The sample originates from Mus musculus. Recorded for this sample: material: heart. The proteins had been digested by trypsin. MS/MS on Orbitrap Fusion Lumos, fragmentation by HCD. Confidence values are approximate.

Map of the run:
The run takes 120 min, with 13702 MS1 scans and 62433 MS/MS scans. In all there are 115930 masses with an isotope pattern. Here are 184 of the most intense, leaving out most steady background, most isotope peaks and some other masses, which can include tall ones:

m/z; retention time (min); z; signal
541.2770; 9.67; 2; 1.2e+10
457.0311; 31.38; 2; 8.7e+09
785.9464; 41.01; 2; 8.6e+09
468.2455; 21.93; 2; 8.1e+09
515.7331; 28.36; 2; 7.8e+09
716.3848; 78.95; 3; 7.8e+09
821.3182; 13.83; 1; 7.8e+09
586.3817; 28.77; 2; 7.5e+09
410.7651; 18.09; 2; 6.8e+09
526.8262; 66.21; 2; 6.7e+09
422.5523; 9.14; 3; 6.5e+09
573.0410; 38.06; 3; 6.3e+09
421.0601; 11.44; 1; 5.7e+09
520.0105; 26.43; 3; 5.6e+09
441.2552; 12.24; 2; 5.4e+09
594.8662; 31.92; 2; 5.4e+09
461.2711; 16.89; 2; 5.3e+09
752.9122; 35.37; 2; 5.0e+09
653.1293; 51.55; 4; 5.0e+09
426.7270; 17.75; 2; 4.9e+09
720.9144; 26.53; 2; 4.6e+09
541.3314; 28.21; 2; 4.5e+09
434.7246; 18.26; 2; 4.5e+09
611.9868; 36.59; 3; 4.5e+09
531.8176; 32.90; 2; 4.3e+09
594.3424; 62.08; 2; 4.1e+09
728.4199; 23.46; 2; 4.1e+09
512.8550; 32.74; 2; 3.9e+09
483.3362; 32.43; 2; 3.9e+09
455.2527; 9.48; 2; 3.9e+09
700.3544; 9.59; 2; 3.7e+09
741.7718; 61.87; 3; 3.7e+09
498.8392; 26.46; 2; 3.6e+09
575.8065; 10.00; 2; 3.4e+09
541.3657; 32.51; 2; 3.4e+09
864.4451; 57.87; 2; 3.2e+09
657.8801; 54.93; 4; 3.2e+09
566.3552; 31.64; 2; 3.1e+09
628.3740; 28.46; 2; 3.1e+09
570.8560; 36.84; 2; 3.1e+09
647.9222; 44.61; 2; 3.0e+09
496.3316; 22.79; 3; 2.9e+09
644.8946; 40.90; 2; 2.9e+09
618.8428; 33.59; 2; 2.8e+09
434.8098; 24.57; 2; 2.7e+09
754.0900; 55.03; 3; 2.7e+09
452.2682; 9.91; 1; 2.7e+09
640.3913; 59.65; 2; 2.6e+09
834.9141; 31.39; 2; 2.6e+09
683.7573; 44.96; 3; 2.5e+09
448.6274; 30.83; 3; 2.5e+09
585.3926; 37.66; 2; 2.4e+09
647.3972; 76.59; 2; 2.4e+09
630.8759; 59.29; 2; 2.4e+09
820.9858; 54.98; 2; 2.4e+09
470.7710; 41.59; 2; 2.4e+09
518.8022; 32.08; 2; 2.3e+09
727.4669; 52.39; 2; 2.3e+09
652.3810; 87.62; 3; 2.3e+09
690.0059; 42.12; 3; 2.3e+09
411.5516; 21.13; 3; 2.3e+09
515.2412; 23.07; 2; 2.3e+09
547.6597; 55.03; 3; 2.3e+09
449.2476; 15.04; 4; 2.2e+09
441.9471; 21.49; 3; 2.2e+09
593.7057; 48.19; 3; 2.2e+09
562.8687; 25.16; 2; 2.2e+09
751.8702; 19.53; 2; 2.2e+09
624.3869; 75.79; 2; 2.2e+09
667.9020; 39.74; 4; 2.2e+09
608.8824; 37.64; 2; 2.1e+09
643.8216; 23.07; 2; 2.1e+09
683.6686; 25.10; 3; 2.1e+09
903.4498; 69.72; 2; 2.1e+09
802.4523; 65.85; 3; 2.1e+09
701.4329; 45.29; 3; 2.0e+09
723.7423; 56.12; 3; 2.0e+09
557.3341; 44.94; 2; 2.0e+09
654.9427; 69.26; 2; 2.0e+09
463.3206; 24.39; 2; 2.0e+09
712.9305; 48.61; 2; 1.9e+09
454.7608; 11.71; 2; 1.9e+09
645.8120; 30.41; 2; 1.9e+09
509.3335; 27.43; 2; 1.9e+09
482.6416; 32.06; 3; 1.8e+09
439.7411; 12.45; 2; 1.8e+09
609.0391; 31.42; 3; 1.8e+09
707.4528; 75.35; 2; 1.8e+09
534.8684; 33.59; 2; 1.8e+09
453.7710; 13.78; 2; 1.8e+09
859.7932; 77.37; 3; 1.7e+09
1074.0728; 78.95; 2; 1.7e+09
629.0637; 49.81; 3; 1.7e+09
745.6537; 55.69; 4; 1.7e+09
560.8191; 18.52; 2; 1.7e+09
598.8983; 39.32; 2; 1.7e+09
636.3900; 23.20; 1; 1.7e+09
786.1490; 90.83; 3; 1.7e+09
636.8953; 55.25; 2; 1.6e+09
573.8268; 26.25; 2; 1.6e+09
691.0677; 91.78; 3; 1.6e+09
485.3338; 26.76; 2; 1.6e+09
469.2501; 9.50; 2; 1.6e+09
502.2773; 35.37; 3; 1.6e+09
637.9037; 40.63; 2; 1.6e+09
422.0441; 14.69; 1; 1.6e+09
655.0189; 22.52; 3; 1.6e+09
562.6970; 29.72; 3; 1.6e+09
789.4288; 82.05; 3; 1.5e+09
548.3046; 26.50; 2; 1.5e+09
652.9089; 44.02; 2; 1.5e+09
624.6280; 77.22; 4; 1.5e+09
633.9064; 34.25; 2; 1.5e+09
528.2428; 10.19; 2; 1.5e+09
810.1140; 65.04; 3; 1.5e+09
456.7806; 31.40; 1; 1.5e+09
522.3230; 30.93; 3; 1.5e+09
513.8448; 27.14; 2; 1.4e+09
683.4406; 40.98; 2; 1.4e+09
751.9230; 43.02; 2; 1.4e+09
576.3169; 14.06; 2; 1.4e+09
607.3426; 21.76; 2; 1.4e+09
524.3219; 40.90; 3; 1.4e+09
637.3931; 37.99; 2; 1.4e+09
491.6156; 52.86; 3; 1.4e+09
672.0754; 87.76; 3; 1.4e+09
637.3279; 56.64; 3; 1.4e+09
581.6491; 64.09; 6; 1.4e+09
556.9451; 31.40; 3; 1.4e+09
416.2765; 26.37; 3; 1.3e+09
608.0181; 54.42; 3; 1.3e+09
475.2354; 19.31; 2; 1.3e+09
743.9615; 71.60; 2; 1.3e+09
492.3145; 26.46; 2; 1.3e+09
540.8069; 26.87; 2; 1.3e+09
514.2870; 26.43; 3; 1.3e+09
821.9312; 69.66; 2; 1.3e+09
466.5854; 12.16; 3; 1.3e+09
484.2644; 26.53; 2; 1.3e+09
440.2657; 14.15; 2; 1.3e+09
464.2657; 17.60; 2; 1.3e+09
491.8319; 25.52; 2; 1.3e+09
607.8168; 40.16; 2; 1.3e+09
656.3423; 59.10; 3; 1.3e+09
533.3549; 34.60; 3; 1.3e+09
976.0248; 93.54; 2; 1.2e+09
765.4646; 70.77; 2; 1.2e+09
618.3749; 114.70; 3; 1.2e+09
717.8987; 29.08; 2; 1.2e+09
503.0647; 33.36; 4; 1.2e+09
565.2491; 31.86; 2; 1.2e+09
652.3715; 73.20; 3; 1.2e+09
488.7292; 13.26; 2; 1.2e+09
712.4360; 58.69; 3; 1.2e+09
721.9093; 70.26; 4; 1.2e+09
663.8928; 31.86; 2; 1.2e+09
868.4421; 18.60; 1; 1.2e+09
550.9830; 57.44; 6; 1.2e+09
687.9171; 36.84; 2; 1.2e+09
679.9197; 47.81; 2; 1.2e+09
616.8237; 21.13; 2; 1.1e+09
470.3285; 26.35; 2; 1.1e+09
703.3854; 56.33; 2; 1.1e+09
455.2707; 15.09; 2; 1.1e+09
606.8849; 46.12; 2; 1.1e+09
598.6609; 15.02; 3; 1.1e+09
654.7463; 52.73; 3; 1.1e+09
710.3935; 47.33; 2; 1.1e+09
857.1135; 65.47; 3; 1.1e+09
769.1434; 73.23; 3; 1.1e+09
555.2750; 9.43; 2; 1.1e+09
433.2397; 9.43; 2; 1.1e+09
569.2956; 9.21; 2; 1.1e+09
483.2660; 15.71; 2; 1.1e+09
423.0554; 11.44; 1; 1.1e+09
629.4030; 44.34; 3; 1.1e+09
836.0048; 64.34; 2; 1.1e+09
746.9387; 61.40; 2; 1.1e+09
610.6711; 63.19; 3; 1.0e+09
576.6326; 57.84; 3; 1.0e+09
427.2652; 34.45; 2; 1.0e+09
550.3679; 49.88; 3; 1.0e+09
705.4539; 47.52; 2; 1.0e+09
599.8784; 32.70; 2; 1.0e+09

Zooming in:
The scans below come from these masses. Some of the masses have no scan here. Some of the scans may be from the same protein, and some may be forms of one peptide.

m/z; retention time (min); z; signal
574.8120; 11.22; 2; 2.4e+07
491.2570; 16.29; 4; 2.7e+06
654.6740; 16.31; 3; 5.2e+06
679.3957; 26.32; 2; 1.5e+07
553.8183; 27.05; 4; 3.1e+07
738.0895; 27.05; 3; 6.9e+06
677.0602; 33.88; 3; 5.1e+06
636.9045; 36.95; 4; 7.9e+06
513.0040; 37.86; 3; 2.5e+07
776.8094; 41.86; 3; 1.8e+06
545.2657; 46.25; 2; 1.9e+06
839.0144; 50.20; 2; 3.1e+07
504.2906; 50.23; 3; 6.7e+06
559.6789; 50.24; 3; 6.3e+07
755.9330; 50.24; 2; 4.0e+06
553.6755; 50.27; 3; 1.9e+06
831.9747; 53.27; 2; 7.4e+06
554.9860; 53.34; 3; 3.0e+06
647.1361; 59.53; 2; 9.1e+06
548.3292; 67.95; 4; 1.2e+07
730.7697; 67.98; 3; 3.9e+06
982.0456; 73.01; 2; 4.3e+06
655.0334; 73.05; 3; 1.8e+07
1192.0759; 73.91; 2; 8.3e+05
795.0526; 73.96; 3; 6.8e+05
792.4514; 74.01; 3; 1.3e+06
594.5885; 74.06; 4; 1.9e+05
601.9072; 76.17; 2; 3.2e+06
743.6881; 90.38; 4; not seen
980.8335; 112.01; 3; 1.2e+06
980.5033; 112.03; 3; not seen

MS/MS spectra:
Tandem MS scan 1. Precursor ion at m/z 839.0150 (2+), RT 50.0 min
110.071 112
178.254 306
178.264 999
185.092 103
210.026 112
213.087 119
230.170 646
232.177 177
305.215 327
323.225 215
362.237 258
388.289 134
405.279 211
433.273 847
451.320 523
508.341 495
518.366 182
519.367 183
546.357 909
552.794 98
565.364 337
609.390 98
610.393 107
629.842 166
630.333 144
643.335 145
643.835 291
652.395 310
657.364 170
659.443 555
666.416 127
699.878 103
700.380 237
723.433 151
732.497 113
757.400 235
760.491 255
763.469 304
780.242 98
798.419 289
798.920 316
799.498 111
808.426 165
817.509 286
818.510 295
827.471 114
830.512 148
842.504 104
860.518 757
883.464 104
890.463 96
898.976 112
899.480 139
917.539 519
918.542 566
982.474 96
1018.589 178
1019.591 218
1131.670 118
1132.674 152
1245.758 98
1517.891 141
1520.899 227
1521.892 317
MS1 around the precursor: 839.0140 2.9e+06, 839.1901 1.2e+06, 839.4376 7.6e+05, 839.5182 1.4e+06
Putative peptide: [TMTpro]-GAILTGPPGTGK[TMTpro] - very strong
Protein: Mitochondrial inner membrane m-AAA protease component AFG3L2 (Afg3l2, Q8JZQ2)
Fragment ions:
tag ion: 305.215
b_1+: 362.237
a_2+: 405.279
b_2+: 433.273
y_1+: 451.320
y_2+: 508.341
a_3+: 518.366
b_3+: 546.357
y_3+: 609.390
b_4+: 659.443
y_4+: 666.416
a_5+: 732.497
b_5+: 760.491
y_5+: 763.469
b_6-H2O+: 799.498
b_6+: 817.509
b_6+ isotope: 818.510
y_6-H2O+: 842.504
y_6+: 860.518
y_7+: 917.539
y_7+ isotope: 918.542
y_8+: 1018.589
y_8+ isotope: 1019.591
y_9+: 1131.670
y_9+ isotope: 1132.674

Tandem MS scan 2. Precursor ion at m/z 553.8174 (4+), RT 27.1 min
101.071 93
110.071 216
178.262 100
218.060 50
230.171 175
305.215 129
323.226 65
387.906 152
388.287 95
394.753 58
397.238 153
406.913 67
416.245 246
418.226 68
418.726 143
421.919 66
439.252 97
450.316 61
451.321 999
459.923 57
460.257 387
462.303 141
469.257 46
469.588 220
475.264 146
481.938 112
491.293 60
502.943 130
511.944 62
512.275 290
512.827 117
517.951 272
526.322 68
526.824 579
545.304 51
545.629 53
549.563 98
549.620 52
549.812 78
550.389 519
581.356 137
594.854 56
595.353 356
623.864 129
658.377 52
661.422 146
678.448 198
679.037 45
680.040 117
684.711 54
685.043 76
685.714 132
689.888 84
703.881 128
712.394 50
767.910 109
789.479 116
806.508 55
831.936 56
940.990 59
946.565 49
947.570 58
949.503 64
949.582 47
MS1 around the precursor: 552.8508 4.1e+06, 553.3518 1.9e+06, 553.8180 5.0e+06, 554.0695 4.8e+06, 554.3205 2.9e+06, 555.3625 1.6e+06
Putative peptide: [TMTpro]-WK[TMTpro]EHGC[Carbamidomethyl]QQVK[TMTpro] - very strong
Protein: Protein-glutamine gamma-glutamyltransferase 2 (Tgm2, P21981)
Fragment ions:
immonium Q: 101.071
immonium H: 110.071
int. GC[Carbamidomethyl]: 218.060
tag ion: 305.215
b_4+++: 397.238
b_5+++: 416.245
y_1+: 451.321
b_2++: 462.303
b_6+++: 469.588
y_5-NH3++: 475.264
b_1+: 491.293
b_3++: 526.824
parent-NH3++++: 549.563
parent-NH3++++ isotope: 549.812
y_2+: 550.389
b_4++: 595.353
b_5++: 623.864
y_3-NH3+: 661.422
y_3+: 678.448
b_6++: 703.881
b_7++: 767.910
y_4-NH3+: 789.479
y_4+: 806.508
b_8++: 831.936
y_5-NH3+: 949.503

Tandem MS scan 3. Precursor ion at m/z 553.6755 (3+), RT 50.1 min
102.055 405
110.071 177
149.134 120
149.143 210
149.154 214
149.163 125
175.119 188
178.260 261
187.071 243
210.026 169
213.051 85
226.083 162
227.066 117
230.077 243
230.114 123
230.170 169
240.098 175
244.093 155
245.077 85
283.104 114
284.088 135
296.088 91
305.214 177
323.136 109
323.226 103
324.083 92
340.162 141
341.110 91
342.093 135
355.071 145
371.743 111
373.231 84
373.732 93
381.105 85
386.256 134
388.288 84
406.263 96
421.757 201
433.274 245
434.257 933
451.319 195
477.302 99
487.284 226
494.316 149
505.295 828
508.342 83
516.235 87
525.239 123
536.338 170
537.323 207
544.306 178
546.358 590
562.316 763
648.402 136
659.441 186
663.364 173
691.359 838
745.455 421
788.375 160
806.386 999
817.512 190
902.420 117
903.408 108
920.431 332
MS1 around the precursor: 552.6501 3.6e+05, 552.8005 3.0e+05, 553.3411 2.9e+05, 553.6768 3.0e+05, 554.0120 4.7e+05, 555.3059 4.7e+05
Relative to scan 1, this peptide measures about 18.01 Da lighter. Shared peaks include scan 1's b_2+, b_3+, b_4+, b_6+, y_1+ and y_2+. Shifted by that mass: that scan's y_4+ to 648.402, y_5+ to 745.455.
Putative peptide: [TMTpro]-GAILTGPPGT[Dehydrated]GK[TMTpro] - strong
Protein: Mitochondrial inner membrane m-AAA protease component AFG3L2 (Afg3l2, Q8JZQ2)
Fragment ions:
tag ion: 305.214
y_5++: 373.231
y_6++: 421.757
b_2+: 433.274
y_1+: 451.319
y_2+: 508.342
b_3+: 546.358
y_4+: 648.402
b_4+: 659.441
y_5+: 745.455
b_6+: 817.512

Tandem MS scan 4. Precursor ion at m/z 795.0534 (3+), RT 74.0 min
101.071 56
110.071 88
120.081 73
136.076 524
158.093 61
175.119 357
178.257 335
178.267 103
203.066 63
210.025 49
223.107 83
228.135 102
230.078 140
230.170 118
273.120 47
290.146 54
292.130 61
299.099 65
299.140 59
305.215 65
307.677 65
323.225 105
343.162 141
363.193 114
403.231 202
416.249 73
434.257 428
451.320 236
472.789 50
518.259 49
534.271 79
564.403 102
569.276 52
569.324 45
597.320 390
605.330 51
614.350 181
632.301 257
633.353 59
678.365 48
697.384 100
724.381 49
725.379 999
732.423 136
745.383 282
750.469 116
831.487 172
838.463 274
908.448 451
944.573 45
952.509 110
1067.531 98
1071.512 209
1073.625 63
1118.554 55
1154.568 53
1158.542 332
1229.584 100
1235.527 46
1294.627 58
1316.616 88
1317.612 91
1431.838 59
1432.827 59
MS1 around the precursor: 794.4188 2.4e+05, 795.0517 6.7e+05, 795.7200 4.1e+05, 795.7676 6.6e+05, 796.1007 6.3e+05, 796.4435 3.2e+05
Putative peptide: [TMTpro]-EYQLNDSASYYLNDLDR - very strong
Protein: Guanine nucleotide-binding protein G(i) subunit alpha-3 (Gnai3, Q9DC51)
Fragment ions:
immonium Q: 101.071
immonium Y: 136.076
y_1-NH3+: 158.093
y_1+: 175.119
int. DS: 203.066
int. LN: 228.135
int. ND: 230.078
y_2-NH3+: 273.120
y_2+: 290.146
int. YQ: 292.130
tag ion: 305.215
int. LND: 343.162
y_3+: 403.231
b_1+: 434.257
y_4+: 518.259
a_2+: 569.324
b_2+: 597.320
y_5+: 632.301
a_3+: 697.384
b_3+: 725.379
y_6+: 745.383
b_4+: 838.463
y_7+: 908.448
b_5+: 952.509
b_6+: 1067.531
y_8+: 1071.512
b_7+: 1154.568
y_9+: 1158.542
y_10+: 1229.584
b_9-H2O+: 1294.627
y_11+: 1316.616
y_11+ isotope: 1317.612
Probable second peptide in the scan: [TMTpro]-NVDVVLEDSC[Carbamidomethyl]TVGEIK[TMTpro]/3 at m/z 795.77, with y_1+ 451.320, y_2+ 564.403, b_3+ 633.353, b_4+ 732.423, y_4+ 750.469, b_5+ 831.487, b_6+ 944.573

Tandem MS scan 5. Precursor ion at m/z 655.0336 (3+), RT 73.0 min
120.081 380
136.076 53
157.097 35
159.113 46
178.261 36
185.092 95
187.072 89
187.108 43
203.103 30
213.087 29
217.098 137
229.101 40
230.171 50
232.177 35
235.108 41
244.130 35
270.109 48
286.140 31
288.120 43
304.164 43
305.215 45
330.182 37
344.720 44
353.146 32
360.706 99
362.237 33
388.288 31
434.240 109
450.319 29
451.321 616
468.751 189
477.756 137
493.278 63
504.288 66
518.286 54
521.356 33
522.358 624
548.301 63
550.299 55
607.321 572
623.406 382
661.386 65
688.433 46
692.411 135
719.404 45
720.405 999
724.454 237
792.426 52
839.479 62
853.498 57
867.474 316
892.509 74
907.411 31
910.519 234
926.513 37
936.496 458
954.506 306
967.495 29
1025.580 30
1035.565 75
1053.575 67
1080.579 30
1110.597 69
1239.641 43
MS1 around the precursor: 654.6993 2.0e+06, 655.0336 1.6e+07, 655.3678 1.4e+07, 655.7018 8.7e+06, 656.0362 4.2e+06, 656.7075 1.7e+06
Putative peptide: [TMTpro]-GMGGLFSVGETTAK[TMTpro] - very strong
Protein: Mitochondrial inner membrane m-AAA protease component AFG3L2 (Afg3l2, Q8JZQ2)
Fragment ions:
immonium F: 120.081
int. VG: 157.097
int. SV-CO: 159.113
int. TT-H2O: 185.092
int. GE: 187.072
int. SV: 187.108
int. TT: 203.103
int. FS-H2O: 217.098
int. FS: 235.108
int. SVG: 244.130
int. GET-H2O: 270.109
int. VGE: 286.140
int. GET: 288.120
tag ion: 305.215
b_1+: 362.237
y_1+: 451.321
b_2+: 493.278
y_2+: 522.358
b_3+: 550.299
b_4+: 607.321
y_3+: 623.406
a_5+: 692.411
b_5+: 720.405
y_4+: 724.454
y_13-H2O++: 792.426
a_6+: 839.479
y_5+: 853.498
b_6+: 867.474
y_6-H2O+: 892.509
y_6+: 910.519
a_7+: 926.513
b_7-H2O+: 936.496
b_7+: 954.506
a_8+: 1025.580
b_8-H2O+: 1035.565
b_8+: 1053.575
b_9+: 1110.597
b_10+: 1239.641

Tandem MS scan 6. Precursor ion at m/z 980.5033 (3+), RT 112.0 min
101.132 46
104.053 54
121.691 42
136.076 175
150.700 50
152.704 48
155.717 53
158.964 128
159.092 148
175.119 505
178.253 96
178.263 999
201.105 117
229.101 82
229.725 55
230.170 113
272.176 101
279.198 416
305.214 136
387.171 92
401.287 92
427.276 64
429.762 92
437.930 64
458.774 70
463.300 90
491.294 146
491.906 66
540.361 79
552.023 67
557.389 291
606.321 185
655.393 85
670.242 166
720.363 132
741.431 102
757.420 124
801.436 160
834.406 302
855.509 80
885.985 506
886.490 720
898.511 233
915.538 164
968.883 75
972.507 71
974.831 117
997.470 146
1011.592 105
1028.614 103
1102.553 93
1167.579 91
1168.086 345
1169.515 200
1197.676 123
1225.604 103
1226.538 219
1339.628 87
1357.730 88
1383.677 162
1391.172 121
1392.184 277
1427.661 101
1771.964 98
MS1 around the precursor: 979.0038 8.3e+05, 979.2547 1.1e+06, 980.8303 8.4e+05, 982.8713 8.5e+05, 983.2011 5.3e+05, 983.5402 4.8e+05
Putative peptide: [TMTpro]-WDNNYGDGISPMAWIGSVDILRR - very strong
Protein: Protein-glutamine gamma-glutamyltransferase 2 (Tgm2, P21981)
Fragment ions:
immonium M: 104.053
immonium Y: 136.076
immonium W: 159.092
y_1+: 175.119
int. PM-CO: 201.105
int. PM: 229.101
y_4++: 279.198
tag ion: 305.214
int. SPMA: 387.171
y_3-NH3+: 427.276
y_7++: 429.762
a_1+: 463.300
b_1+: 491.294
y_4-NH3+: 540.361
y_4+: 557.389
b_2+: 606.321
y_5-NH3+: 655.393
b_3+: 720.363
y_13++: 757.420
b_4+: 834.406
y_16++: 885.985
y_16++ isotope: 886.490
y_8-NH3+: 898.511
y_8+: 915.538
parent-NH3+++: 974.831
b_5+: 997.470
y_9-NH3+: 1011.592
y_9+: 1028.614
y_21++: 1167.579
b_7+: 1169.515
y_10-NH3+: 1197.676
b_8+: 1226.538
b_9+: 1339.628

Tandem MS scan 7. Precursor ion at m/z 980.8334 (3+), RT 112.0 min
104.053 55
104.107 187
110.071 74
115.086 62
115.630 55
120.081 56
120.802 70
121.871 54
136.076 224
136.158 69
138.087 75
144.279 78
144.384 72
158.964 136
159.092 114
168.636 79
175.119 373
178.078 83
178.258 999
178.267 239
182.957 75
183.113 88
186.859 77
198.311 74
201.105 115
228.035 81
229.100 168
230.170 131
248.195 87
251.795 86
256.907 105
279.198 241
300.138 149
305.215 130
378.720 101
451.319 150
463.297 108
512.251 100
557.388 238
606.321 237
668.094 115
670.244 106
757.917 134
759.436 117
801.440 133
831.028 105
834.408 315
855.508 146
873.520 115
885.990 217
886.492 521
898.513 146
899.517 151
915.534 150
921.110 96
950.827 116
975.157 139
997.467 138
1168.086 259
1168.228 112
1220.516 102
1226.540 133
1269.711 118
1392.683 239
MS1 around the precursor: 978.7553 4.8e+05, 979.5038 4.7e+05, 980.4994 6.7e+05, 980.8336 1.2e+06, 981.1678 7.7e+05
Putative peptide: [TMTpro]-WDNNYGDGISPMAWIGSVDILRR with an M+1 precursor - strong
Protein: Protein-glutamine gamma-glutamyltransferase 2 (Tgm2, P21981)
Fragment ions:
immonium M: 104.053
immonium Y: 136.076
immonium W: 159.092
y_1+: 175.119
y_4++: 279.198
int. PMA: 300.138
tag ion: 305.215
a_1+: 463.297
y_4+: 557.388
b_2+: 606.321
b_4+: 834.408
y_16++: 885.990
y_16++ isotope: 886.492
y_8-NH3+: 898.513
y_8-NH3+ isotope: 899.517
y_8+: 915.534
b_5+: 997.467
b_8+: 1226.540

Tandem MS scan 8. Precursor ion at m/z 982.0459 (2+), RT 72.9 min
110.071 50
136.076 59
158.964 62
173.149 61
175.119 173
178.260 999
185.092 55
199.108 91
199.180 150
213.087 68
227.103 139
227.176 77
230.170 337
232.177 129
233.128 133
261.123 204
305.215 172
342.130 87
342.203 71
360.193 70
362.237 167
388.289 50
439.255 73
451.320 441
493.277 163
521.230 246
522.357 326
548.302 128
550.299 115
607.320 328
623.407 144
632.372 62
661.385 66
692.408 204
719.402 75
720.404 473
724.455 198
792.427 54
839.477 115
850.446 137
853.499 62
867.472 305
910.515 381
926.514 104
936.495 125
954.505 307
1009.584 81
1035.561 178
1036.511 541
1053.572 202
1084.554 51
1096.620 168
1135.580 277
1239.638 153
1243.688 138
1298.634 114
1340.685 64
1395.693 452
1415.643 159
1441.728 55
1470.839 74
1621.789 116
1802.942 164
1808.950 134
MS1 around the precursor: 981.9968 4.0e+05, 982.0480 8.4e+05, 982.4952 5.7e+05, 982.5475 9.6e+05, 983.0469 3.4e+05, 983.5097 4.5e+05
The same neutral mass as scan 5, at another charge and at about the same time. Recurring here: scan 5's b_8+, b_10+, y_1+, y_2+, y_3+, y_4+, y_5+ and y_6+.
Putative peptide: [TMTpro]-GMGGLFSVGETTAK[TMTpro] - very strong
Protein: Mitochondrial inner membrane m-AAA protease component AFG3L2 (Afg3l2, Q8JZQ2)
Fragment ions:
tag ion: 305.215
b_1+: 362.237
y_1+: 451.320
b_2+: 493.277
y_2+: 522.357
b_3+: 550.299
b_4+: 607.320
y_3+: 623.407
a_5+: 692.408
b_5+: 720.404
y_4+: 724.455
y_13-H2O++: 792.427
a_6+: 839.477
y_5+: 853.499
b_6+: 867.472
y_6+: 910.515
a_7+: 926.514
b_7-H2O+: 936.495
b_7+: 954.505
y_7+: 1009.584
b_8-H2O+: 1035.561
b_8+: 1053.572
y_8+: 1096.620
b_10+: 1239.638
y_9+: 1243.688
b_11+: 1340.685
b_12+: 1441.728

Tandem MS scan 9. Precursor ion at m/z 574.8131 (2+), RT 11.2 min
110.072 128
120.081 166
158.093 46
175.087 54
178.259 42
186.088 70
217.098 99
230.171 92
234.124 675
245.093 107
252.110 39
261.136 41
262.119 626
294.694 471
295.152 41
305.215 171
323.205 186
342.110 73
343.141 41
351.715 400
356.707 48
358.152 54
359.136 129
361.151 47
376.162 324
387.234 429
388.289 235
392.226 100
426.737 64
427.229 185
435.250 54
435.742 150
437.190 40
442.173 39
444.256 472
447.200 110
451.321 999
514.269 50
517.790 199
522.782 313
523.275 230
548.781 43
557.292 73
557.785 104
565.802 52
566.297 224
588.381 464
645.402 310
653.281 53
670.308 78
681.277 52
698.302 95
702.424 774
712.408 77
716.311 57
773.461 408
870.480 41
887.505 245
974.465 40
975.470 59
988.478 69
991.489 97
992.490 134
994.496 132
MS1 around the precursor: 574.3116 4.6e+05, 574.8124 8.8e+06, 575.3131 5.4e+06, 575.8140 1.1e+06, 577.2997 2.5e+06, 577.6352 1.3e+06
Putative peptide: NFNAGGHK[TMTpro] - very strong
Protein: Non-selective voltage-gated ion channel VDAC3 (Vdac3, Q60931)
Fragment ions:
immonium H: 110.072
immonium F: 120.081
int. NA-CO: 158.093
int. NA: 186.088
a_2+: 234.124
b_2-NH3+: 245.093
int. GGH: 252.110
b_2+: 262.119
tag ion: 305.215
y_4++: 351.715
b_3-H2O+: 358.152
b_3-NH3+: 359.136
b_3+: 376.162
y_5++: 387.234
y_6-NH3++: 435.742
y_6++: 444.256
b_4+: 447.200
y_1+: 451.321
y_7++: 517.790
parent-H2O++: 565.802
parent-NH3++: 566.297
y_2+: 588.381
y_3+: 645.402
a_7+: 670.308
b_7-NH3+: 681.277
b_7+: 698.302
y_4+: 702.424
y_5+: 773.461
y_6-NH3+: 870.480
y_6+: 887.505

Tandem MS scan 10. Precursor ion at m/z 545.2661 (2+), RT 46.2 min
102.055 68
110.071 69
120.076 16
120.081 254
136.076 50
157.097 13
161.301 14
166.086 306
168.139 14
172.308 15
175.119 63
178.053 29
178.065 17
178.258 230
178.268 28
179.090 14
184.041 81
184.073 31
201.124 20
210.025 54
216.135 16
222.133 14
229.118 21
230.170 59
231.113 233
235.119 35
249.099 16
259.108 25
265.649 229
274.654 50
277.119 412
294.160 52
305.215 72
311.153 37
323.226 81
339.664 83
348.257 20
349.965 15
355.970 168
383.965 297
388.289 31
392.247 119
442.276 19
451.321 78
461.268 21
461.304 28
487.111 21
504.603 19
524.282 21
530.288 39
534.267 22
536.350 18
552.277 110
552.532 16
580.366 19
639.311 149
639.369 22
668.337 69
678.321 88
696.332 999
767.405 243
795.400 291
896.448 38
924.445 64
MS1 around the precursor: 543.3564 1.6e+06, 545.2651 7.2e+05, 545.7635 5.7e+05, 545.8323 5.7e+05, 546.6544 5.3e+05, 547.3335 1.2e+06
Putative peptide: [TMTpro]-SC[Carbamidomethyl]SGVEF - very strong
Protein: Non-selective voltage-gated ion channel VDAC3 (Vdac3, Q60931) (or a close relative)
Fragment ions:
immonium E: 102.055
immonium F: 120.081
int. GV: 157.097
y_1+: 166.086
int. VE-CO: 201.124
int. VE: 229.118
y_2-H2O+: 277.119
tag ion: 305.215
b_1+: 392.247
a_2+: 524.282
b_2-H2O+: 534.267
b_2+: 552.277
b_3+: 639.311
a_4+: 668.337
b_4-H2O+: 678.321
b_4+: 696.332
a_5+: 767.405
b_5+: 795.400
a_6+: 896.448
b_6+: 924.445

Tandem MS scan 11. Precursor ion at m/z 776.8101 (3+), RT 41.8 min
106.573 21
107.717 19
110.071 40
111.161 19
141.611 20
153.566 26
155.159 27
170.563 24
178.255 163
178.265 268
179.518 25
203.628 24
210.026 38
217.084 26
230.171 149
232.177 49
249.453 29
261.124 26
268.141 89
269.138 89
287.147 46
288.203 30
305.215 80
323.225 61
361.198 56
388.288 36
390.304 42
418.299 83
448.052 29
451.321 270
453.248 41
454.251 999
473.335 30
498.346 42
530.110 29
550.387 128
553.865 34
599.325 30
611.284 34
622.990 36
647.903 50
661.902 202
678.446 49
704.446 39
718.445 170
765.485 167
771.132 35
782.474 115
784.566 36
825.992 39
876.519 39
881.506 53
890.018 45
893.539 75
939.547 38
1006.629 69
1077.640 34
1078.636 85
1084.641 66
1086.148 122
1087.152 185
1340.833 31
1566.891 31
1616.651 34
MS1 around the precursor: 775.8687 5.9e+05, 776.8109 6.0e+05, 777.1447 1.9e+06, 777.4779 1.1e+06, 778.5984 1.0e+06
Putative peptide: [TMTpro]-LK[TMTpro]QQSELQSQVK[TMTpro] - very strong
Protein: LIM zinc-binding domain-containing Nebulette (Nebl, Q9DC07)
Fragment ions:
tag ion: 305.215
a_1+: 390.304
b_1+: 418.299
y_1+: 451.321
y_2+: 550.387
b_4++: 553.865
b_6++: 661.902
y_3+: 678.446
b_7++: 718.445
y_4+: 765.485
parent-NH3+++: 771.132
b_8++: 782.474
b_9++: 825.992
y_5-NH3+: 876.519
b_10-NH3++: 881.506
b_10++: 890.018
y_5+: 893.539
b_11++: 939.547
y_6+: 1006.629

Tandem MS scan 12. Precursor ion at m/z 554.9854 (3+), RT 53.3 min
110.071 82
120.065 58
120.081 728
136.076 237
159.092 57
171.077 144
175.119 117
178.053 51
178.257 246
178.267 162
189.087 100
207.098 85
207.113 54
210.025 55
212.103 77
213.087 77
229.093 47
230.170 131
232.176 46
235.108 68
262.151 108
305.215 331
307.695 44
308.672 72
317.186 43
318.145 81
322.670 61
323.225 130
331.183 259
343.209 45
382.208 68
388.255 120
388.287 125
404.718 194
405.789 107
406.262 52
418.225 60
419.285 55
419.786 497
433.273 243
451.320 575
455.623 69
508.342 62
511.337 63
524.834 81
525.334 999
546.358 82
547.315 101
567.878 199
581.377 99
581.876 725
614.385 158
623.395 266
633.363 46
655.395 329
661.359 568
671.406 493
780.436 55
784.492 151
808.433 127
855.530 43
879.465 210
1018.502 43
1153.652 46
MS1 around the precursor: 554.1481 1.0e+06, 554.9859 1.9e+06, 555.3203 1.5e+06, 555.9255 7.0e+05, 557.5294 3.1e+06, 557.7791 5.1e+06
Putative peptide: [TMTpro]-QNNFALGYK[TMTpro] - very strong
Protein: Non-selective voltage-gated ion channel VDAC3 (Vdac3, Q60931)
Fragment ions:
immonium F: 120.081
immonium Y: 136.076
tag ion: 305.215
y_2++: 307.695
b_1+: 433.273
y_1+: 451.320
b_2+: 547.315
y_2+: 614.385
a_3+: 633.363
b_3+: 661.359
y_3+: 671.406
a_4+: 780.436
y_4+: 784.492
b_4+: 808.433
y_5+: 855.530
b_5+: 879.465

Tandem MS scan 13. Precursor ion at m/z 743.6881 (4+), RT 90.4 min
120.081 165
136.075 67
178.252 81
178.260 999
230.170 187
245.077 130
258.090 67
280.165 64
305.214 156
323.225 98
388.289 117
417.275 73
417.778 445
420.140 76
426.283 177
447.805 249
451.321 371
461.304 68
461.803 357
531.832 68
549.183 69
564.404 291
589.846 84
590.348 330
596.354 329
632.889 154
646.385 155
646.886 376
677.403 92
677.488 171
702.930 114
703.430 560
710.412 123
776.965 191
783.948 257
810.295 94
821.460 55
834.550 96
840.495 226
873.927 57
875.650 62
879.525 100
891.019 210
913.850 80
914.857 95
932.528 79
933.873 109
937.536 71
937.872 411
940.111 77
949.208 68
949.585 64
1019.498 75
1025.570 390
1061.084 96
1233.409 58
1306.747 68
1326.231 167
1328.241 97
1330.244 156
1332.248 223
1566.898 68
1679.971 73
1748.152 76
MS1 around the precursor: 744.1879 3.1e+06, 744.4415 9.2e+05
Putative peptide: [TMTpro]-K[TMTpro]NAPC[Carbamidomethyl]ILFIDEIDAVGRK[TMTpro] - very strong
Protein: Mitochondrial inner membrane m-AAA protease component AFG3L2 (Afg3l2, Q8JZQ2)
Fragment ions:
immonium F: 120.081
int. DE: 245.077
int. PC[Carbamidomethyl]: 258.090
tag ion: 305.214
b_2-H2O++: 417.275
y_5++: 417.778
b_2++: 426.283
y_1+: 451.321
b_3++: 461.803
y_7++: 531.832
b_5++: 590.348
y_8++: 596.354
b_6++: 646.886
b_7++: 703.430
y_10++: 710.412
b_8++: 776.965
y_11++: 783.948
y_5+: 834.550
y_12++: 840.495
b_10++: 891.019
y_6+: 949.585
y_15++: 1025.570
y_16++: 1061.084
y_9+: 1306.747
y_11+: 1566.898
y_12+: 1679.971

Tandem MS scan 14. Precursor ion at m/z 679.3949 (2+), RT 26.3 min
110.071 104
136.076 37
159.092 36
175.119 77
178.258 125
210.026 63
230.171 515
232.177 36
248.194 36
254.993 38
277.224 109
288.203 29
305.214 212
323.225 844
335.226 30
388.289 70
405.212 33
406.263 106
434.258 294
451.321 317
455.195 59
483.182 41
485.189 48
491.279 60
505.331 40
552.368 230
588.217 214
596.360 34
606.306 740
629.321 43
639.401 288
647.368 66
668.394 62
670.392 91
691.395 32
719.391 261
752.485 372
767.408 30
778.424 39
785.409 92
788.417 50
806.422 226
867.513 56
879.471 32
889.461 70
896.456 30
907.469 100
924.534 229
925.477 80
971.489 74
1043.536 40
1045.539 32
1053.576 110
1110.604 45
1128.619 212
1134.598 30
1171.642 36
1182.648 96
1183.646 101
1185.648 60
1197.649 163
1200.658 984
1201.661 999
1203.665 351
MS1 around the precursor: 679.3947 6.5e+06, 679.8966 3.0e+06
Putative peptide: [TMTpro]-EGDLSTK[TMTpro] - very strong
Protein: Protein-glutamine gamma-glutamyltransferase 2 (Tgm2, P21981)
Fragment ions:
tag ion: 305.214
a_1+: 406.263
b_1+: 434.258
y_1+: 451.321
b_2+: 491.279
y_2+: 552.368
b_3+: 606.306
y_3+: 639.401
parent-H2O++: 670.392
a_4+: 691.395
b_4+: 719.391
y_4+: 752.485
a_5+: 778.424
b_5-H2O+: 788.417
b_5+: 806.422
y_5+: 867.513
a_6+: 879.471
b_6-H2O+: 889.461
b_6+: 907.469
y_6+: 924.534

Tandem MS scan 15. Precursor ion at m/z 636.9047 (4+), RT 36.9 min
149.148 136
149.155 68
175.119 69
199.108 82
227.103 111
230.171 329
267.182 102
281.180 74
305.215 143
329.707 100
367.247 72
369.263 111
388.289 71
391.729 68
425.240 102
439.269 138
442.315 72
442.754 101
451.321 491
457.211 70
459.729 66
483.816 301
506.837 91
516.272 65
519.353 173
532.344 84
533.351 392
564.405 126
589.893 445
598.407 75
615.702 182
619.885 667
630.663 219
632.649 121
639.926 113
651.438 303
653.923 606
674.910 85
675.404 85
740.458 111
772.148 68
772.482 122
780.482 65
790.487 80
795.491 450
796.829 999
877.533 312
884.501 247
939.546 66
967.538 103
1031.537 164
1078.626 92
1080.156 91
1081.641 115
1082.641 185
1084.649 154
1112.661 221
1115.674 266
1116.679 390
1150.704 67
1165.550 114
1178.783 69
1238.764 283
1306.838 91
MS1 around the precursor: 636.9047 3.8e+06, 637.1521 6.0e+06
Putative peptide: [TMTpro]-K[TMTpro]TQVLQPEEK[TMTpro]K[TMTpro] - very strong
Protein: Mitochondrial inner membrane m-AAA protease component AFG3L2 (Afg3l2, Q8JZQ2)
Fragment ions:
tag ion: 305.215
b_1++: 369.263
y_2++: 442.315
y_1+: 451.321
b_3++: 483.816
y_3++: 506.837
b_4++: 533.351
b_5++: 589.893
y_5++: 619.885
parent-NH3++++: 632.649
b_6++: 653.923
y_6-H2O++: 674.910
y_6-NH3++: 675.404
y_7++: 740.458
b_5+: 1178.783
y_5+: 1238.764
b_6+: 1306.838

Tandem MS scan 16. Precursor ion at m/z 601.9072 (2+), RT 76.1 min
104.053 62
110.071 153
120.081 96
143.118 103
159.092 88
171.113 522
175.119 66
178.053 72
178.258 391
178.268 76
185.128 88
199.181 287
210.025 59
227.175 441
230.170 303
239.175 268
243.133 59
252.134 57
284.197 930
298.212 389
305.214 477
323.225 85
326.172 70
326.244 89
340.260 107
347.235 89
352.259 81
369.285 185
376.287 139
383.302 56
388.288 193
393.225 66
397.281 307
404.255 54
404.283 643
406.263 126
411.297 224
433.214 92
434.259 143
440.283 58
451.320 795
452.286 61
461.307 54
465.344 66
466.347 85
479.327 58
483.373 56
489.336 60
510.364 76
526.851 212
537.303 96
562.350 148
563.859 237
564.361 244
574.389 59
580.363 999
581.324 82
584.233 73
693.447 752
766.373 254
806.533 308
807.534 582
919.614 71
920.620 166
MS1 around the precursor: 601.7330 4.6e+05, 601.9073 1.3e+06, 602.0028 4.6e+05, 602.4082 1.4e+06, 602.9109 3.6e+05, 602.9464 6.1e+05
Putative peptide: VALLLLEK[TMTpro] - very strong
Protein: Mitochondrial inner membrane m-AAA protease component AFG3L2 (Afg3l2, Q8JZQ2) (or a close relative)
Fragment ions:
a_2+: 143.118
b_2+: 171.113
b_3+: 284.197
int. ALL: 298.212
tag ion: 305.214
int. LLL: 340.260
a_4+: 369.285
b_4+: 397.281
int. ALLL: 411.297
y_1+: 451.320
b_5+: 510.364
y_2-H2O+: 562.350
y_2+: 580.363
y_3+: 693.447
y_4+: 806.533
y_5+: 919.614

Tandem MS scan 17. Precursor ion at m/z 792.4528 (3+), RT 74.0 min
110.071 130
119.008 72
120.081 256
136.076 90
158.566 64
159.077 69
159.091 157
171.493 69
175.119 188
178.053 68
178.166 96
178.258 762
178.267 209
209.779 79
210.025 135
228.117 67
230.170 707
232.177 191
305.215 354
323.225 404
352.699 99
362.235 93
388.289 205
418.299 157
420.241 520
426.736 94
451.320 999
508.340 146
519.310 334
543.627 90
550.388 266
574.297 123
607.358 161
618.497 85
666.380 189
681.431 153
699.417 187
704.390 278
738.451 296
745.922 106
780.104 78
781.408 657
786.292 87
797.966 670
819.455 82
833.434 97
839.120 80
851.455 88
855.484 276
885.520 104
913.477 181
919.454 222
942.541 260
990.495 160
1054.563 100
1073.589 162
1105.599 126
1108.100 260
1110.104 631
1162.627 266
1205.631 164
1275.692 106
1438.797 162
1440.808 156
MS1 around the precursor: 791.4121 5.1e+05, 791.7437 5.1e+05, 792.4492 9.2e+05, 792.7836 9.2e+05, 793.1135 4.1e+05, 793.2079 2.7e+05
Putative peptide: [TMTpro]-DVFN[Deamidated]K[TMTpro]GYGFGMVK[TMTpro] - strong
Protein: Non-selective voltage-gated ion channel VDAC3 (Vdac3, Q60931)
Fragment ions:
immonium F: 120.081
immonium Y: 136.076
tag ion: 305.215
b_1+: 420.241
y_1+: 451.320
b_2+: 519.310
y_2+: 550.388
b_5++: 607.358
b_3+: 666.380
y_3+: 681.431
y_4+: 738.451
b_4+: 781.408
y_9++: 797.966
b_9++: 819.455
y_10++: 855.484
y_5+: 885.520
b_11++: 913.477
y_6+: 942.541
y_7+: 1105.599
y_8+: 1162.627

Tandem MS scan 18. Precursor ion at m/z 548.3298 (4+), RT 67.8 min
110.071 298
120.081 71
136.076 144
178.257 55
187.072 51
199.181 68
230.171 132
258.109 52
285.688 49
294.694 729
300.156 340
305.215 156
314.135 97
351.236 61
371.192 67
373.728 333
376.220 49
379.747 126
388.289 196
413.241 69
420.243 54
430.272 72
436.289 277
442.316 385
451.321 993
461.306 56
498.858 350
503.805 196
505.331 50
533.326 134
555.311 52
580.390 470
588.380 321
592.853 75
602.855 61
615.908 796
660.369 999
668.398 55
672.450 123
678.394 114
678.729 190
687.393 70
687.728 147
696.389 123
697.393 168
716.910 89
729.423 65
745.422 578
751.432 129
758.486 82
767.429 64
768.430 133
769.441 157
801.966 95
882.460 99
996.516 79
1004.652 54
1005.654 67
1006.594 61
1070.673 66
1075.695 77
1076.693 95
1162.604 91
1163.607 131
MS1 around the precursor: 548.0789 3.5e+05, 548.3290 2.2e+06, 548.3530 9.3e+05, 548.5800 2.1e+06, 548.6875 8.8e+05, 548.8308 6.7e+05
Putative peptide: [TMTpro]-ARVDLFPTDIGLHK[TMTpro] - very strong
Protein: Protein-glutamine gamma-glutamyltransferase 2 (Tgm2, P21981)
Fragment ions:
immonium H: 110.071
immonium F: 120.081
y_2++: 294.694
tag ion: 305.215
int. PTD: 314.135
y_3++: 351.236
b_4++: 373.728
y_4++: 379.747
b_5++: 430.272
y_5++: 436.289
y_1+: 451.321
b_6++: 503.805
y_2+: 588.380
y_8++: 592.853
b_8++: 602.855
b_9++: 660.369
b_10++: 716.910
b_4-NH3+: 729.423
b_11++: 745.422
y_4+: 758.486
b_12++: 801.966
b_6+: 1006.594

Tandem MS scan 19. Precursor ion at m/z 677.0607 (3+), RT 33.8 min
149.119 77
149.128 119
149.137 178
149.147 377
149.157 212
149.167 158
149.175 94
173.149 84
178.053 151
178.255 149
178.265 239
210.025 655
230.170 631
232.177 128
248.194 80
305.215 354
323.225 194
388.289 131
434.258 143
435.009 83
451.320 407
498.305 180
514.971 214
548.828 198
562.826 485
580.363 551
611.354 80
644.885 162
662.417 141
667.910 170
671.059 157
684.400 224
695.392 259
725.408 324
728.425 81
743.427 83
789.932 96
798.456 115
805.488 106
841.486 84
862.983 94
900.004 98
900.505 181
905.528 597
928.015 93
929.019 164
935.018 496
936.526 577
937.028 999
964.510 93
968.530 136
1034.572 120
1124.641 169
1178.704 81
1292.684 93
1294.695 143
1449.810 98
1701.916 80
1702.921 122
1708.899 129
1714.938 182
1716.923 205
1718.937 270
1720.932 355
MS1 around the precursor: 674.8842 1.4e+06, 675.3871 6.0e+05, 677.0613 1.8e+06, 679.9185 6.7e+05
Putative peptide: [TMTpro]-EK[TMTpro]EEPLN[Deamidated]EK[TMTpro] - very strong
Protein: Mitochondrial inner membrane m-AAA protease component AFG3L2 (Afg3l2, Q8JZQ2)
Fragment ions:
tag ion: 305.215
b_1+: 434.258
y_1+: 451.320
b_3++: 498.305
b_4++: 562.826
y_2+: 580.363
b_5++: 611.354
parent-H2O+++: 671.059
y_3+: 695.392
b_7++: 725.408
b_8++: 789.932
y_8++: 798.456
y_5+: 905.528
y_6+: 1034.572
b_4+: 1124.641
b_7+: 1449.810

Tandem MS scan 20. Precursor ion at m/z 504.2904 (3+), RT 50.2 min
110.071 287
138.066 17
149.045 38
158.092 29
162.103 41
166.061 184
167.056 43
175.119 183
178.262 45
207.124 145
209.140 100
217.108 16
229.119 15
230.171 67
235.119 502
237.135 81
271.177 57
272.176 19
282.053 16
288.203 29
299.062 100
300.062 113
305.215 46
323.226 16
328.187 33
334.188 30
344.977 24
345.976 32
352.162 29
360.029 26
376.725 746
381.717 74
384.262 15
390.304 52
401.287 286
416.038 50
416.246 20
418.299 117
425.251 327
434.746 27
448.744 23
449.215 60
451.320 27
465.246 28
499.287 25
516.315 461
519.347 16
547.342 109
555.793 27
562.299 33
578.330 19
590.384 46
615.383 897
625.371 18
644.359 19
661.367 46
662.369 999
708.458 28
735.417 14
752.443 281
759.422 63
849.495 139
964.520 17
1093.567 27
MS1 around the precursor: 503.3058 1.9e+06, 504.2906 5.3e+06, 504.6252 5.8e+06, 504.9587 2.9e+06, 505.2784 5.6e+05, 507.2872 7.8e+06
Putative peptide: [TMTpro]-LEDPHVDIIR - very strong
Protein: Transmembrane protein 43 (Tmem43, Q9DBS1)
Fragment ions:
immonium H: 110.071
y_1-NH3+: 158.092
y_1+: 175.119
int. PH-CO: 207.124
int. HV-CO: 209.140
int. DI: 229.119
int. PH: 235.119
int. HV: 237.135
y_2-NH3+: 271.177
y_2+: 288.203
tag ion: 305.215
int. VDI: 328.187
int. PHV: 334.188
int. HVD: 352.162
y_6++: 376.725
y_3-NH3+: 384.262
a_1+: 390.304
y_3+: 401.287
y_7-H2O++: 416.246
b_1+: 418.299
y_7++: 425.251
b_5++: 448.744
int. DPHV: 449.215
int. HVDI: 465.246
y_4-NH3+: 499.287
y_4+: 516.315
a_2+: 519.347
b_2+: 547.342
b_7++: 555.793
int. PHVDI: 562.299
y_5+: 615.383
b_3-H2O+: 644.359
b_3+: 662.369
y_6-NH3+: 735.417
y_6+: 752.443
b_4+: 759.422
y_7+: 849.495
y_8+: 964.520
y_9+: 1093.567

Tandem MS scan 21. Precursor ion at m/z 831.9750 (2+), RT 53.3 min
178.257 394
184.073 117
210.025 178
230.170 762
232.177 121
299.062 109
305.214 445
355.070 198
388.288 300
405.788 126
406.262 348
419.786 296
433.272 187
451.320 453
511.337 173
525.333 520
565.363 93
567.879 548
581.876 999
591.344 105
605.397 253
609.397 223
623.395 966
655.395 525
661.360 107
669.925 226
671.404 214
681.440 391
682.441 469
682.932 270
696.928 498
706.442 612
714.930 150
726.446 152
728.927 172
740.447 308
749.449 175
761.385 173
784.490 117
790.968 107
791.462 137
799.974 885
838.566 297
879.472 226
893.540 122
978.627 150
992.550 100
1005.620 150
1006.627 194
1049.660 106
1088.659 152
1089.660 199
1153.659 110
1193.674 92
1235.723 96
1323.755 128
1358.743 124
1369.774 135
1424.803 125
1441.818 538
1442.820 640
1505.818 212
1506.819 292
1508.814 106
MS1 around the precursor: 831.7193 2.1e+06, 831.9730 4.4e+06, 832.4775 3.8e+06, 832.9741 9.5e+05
Same neutral mass as scan 12, at another charge and at about the same time. Recurring here: scan 12's b_1+, b_3+, b_5+, y_1+, y_3+ and y_4+.
Putative peptide: [TMTpro]-QNNFALGYK[TMTpro] - moderate
Protein: Non-selective voltage-gated ion channel VDAC3 (Vdac3, Q60931), if the peptide is right
Fragment ions:
tag ion: 305.214
b_1+: 433.272
y_1+: 451.320
b_3+: 661.360
y_3+: 671.404
y_4+: 784.490
b_5+: 879.472
b_6+: 992.550

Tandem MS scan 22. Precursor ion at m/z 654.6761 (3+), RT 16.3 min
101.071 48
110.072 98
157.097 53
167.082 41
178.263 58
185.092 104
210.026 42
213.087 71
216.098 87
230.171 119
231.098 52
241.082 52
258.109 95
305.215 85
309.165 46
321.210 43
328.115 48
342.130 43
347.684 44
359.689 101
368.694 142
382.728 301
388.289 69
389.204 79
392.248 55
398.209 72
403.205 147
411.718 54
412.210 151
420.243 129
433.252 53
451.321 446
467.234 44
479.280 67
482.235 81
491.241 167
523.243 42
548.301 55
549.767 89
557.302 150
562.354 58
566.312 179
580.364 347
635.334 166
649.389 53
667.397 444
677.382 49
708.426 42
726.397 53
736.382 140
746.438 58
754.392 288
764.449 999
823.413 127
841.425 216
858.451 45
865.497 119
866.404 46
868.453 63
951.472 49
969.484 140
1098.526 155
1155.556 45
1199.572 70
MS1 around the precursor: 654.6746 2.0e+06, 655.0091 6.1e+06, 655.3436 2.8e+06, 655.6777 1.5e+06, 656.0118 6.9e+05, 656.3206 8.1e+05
Putative peptide: [TMTpro]-DHHTADLC[Carbamidomethyl]QEK[TMTpro] - very strong
Protein: Protein-glutamine gamma-glutamyltransferase 2 (Tgm2, P21981)
Fragment ions:
immonium Q: 101.071
immonium H: 110.072
tag ion: 305.215
b_3++: 347.684
b_4-H2O++: 389.204
a_1+: 392.248
b_4++: 398.209
b_1+: 420.243
y_1+: 451.321
b_6-H2O++: 482.235
b_6++: 491.241
b_2+: 557.302
y_2-H2O+: 562.354
y_2+: 580.364
y_3+: 708.426
y_4+: 868.453

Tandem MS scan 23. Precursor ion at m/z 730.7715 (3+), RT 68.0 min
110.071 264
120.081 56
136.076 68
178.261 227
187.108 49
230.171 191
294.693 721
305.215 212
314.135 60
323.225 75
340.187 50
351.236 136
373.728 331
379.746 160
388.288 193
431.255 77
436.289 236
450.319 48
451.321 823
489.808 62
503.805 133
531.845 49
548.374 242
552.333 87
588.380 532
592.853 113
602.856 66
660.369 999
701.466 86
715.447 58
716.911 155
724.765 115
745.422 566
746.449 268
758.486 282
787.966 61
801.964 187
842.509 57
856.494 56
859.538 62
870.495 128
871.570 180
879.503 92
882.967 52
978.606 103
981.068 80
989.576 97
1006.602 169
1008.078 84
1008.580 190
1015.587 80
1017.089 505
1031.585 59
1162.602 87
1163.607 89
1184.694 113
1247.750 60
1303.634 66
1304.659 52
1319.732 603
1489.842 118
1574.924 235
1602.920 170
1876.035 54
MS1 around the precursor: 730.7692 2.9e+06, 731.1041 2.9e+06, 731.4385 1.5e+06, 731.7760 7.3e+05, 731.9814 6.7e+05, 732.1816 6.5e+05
The same neutral mass as scan 18, in a different charge state and at about the same time. Shared peaks include scan 18's y_1+, y_2+, y_2++, y_3++, y_4+, y_4++, y_5++ and y_8++.
Putative peptide: [TMTpro]-ARVDLFPTDIGLHK[TMTpro] - very strong
Protein: Protein-glutamine gamma-glutamyltransferase 2 (Tgm2, P21981)
Fragment ions:
immonium H: 110.071
immonium F: 120.081
y_2++: 294.693
tag ion: 305.215
int. PTD: 314.135
y_3++: 351.236
b_4++: 373.728
y_4++: 379.746
y_5++: 436.289
y_1+: 451.321
b_6++: 503.805
b_7++: 552.333
y_2+: 588.380
y_8++: 592.853
b_8++: 602.856
b_9++: 660.369
y_3+: 701.466
b_10++: 716.911
parent-H2O+++: 724.765
b_11++: 745.422
b_4+: 746.449
y_4+: 758.486
b_12++: 801.964
b_5-NH3+: 842.509
b_5+: 859.538
b_13++: 870.495
y_5+: 871.570
a_6+: 978.606
b_6-NH3+: 989.576
b_6+: 1006.602
y_8+: 1184.694
b_9+: 1319.732
b_11+: 1489.842
a_12+: 1574.924
b_12+: 1602.920

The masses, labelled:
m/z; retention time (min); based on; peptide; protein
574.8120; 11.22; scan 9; NFNAGGHK[TMTpro]; Vdac3
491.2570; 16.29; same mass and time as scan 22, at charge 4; [TMTpro]-DHHTADLC[Carbamidomethyl]QEK[TMTpro]; Tgm2
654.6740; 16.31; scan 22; [TMTpro]-DHHTADLC[Carbamidomethyl]QEK[TMTpro]; Tgm2
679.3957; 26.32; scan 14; [TMTpro]-EGDLSTK[TMTpro]; Tgm2
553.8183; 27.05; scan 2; [TMTpro]-WK[TMTpro]EHGC[Carbamidomethyl]QQVK[TMTpro]; Tgm2
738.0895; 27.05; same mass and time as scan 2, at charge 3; [TMTpro]-WK[TMTpro]EHGC[Carbamidomethyl]QQVK[TMTpro]; Tgm2
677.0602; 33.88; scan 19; [TMTpro]-EK[TMTpro]EEPLN[Deamidated]EK[TMTpro]; Afg3l2
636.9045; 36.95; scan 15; [TMTpro]-K[TMTpro]TQVLQPEEK[TMTpro]K[TMTpro]; Afg3l2
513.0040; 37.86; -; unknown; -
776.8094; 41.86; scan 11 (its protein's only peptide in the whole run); [TMTpro]-LK[TMTpro]QQSELQSQVK[TMTpro]; Nebl (rests on one peptide)
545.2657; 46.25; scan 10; [TMTpro]-SC[Carbamidomethyl]SGVEF; Vdac3 (or a close relative)
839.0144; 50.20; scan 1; [TMTpro]-GAILTGPPGTGK[TMTpro]; Afg3l2
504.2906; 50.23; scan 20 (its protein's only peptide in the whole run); [TMTpro]-LEDPHVDIIR; Tmem43 (rests on one peptide)
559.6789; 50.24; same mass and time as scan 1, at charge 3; [TMTpro]-GAILTGPPGTGK[TMTpro]; Afg3l2
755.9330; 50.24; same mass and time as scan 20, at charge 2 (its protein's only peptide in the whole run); [TMTpro]-LEDPHVDIIR; Tmem43 (rests on one peptide)
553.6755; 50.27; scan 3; [TMTpro]-GAILTGPPGT[Dehydrated]GK[TMTpro]; Afg3l2
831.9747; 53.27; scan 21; [TMTpro]-QNNFALGYK[TMTpro] (uncertain); Vdac3, if the peptide is right
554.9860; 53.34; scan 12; [TMTpro]-QNNFALGYK[TMTpro]; Vdac3
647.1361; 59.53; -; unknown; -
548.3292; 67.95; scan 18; [TMTpro]-ARVDLFPTDIGLHK[TMTpro]; Tgm2
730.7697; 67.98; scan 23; [TMTpro]-ARVDLFPTDIGLHK[TMTpro]; Tgm2
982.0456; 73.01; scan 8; [TMTpro]-GMGGLFSVGETTAK[TMTpro]; Afg3l2
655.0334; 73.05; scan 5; [TMTpro]-GMGGLFSVGETTAK[TMTpro]; Afg3l2
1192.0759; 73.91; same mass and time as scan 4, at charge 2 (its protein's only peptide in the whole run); [TMTpro]-EYQLNDSASYYLNDLDR; Gnai3 (rests on one peptide)
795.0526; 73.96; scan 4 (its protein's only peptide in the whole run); [TMTpro]-EYQLNDSASYYLNDLDR; Gnai3 (rests on one peptide)
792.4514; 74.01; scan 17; [TMTpro]-DVFN[Deamidated]K[TMTpro]GYGFGMVK[TMTpro]; Vdac3
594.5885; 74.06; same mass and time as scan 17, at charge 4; [TMTpro]-DVFN[Deamidated]K[TMTpro]GYGFGMVK[TMTpro]; Vdac3
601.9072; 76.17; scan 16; VALLLLEK[TMTpro]; Afg3l2 (or a close relative)
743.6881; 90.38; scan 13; [TMTpro]-K[TMTpro]NAPC[Carbamidomethyl]ILFIDEIDAVGRK[TMTpro]; Afg3l2
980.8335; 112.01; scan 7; [TMTpro]-WDNNYGDGISPMAWIGSVDILRR with an M+1 precursor; Tgm2
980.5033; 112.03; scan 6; [TMTpro]-WDNNYGDGISPMAWIGSVDILRR; Tgm2

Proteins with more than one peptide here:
- Scans 1, 3, 5, 8, 13, 15, 16 and 19: 6 peptides of Mitochondrial inner membrane m-AAA protease component AFG3L2 (Afg3l2, Q8JZQ2). These scans cover residues 283-296, 342-353, 397-414, 558-568, 725-732 and 791-799 of its 802 residues. 1 of the peptides could also come from a close relative.
- Scans 2, 6, 7, 14, 18, 22 and 23: 5 peptides of Protein-glutamine gamma-glutamyltransferase 2 (Tgm2, P21981). These scans cover residues 20-30, 241-273, 381-387 and 649-662 of its 686 residues.
- Scans 9, 10, 12 and 17: 4 peptides of Non-selective voltage-gated ion channel VDAC3 (Vdac3, Q60931). These scans cover residues 16-28, 35-41, 166-174 and 267-274 of its 283 residues. 1 of the peptides could also come from a close relative. Scan 21 may belong here too.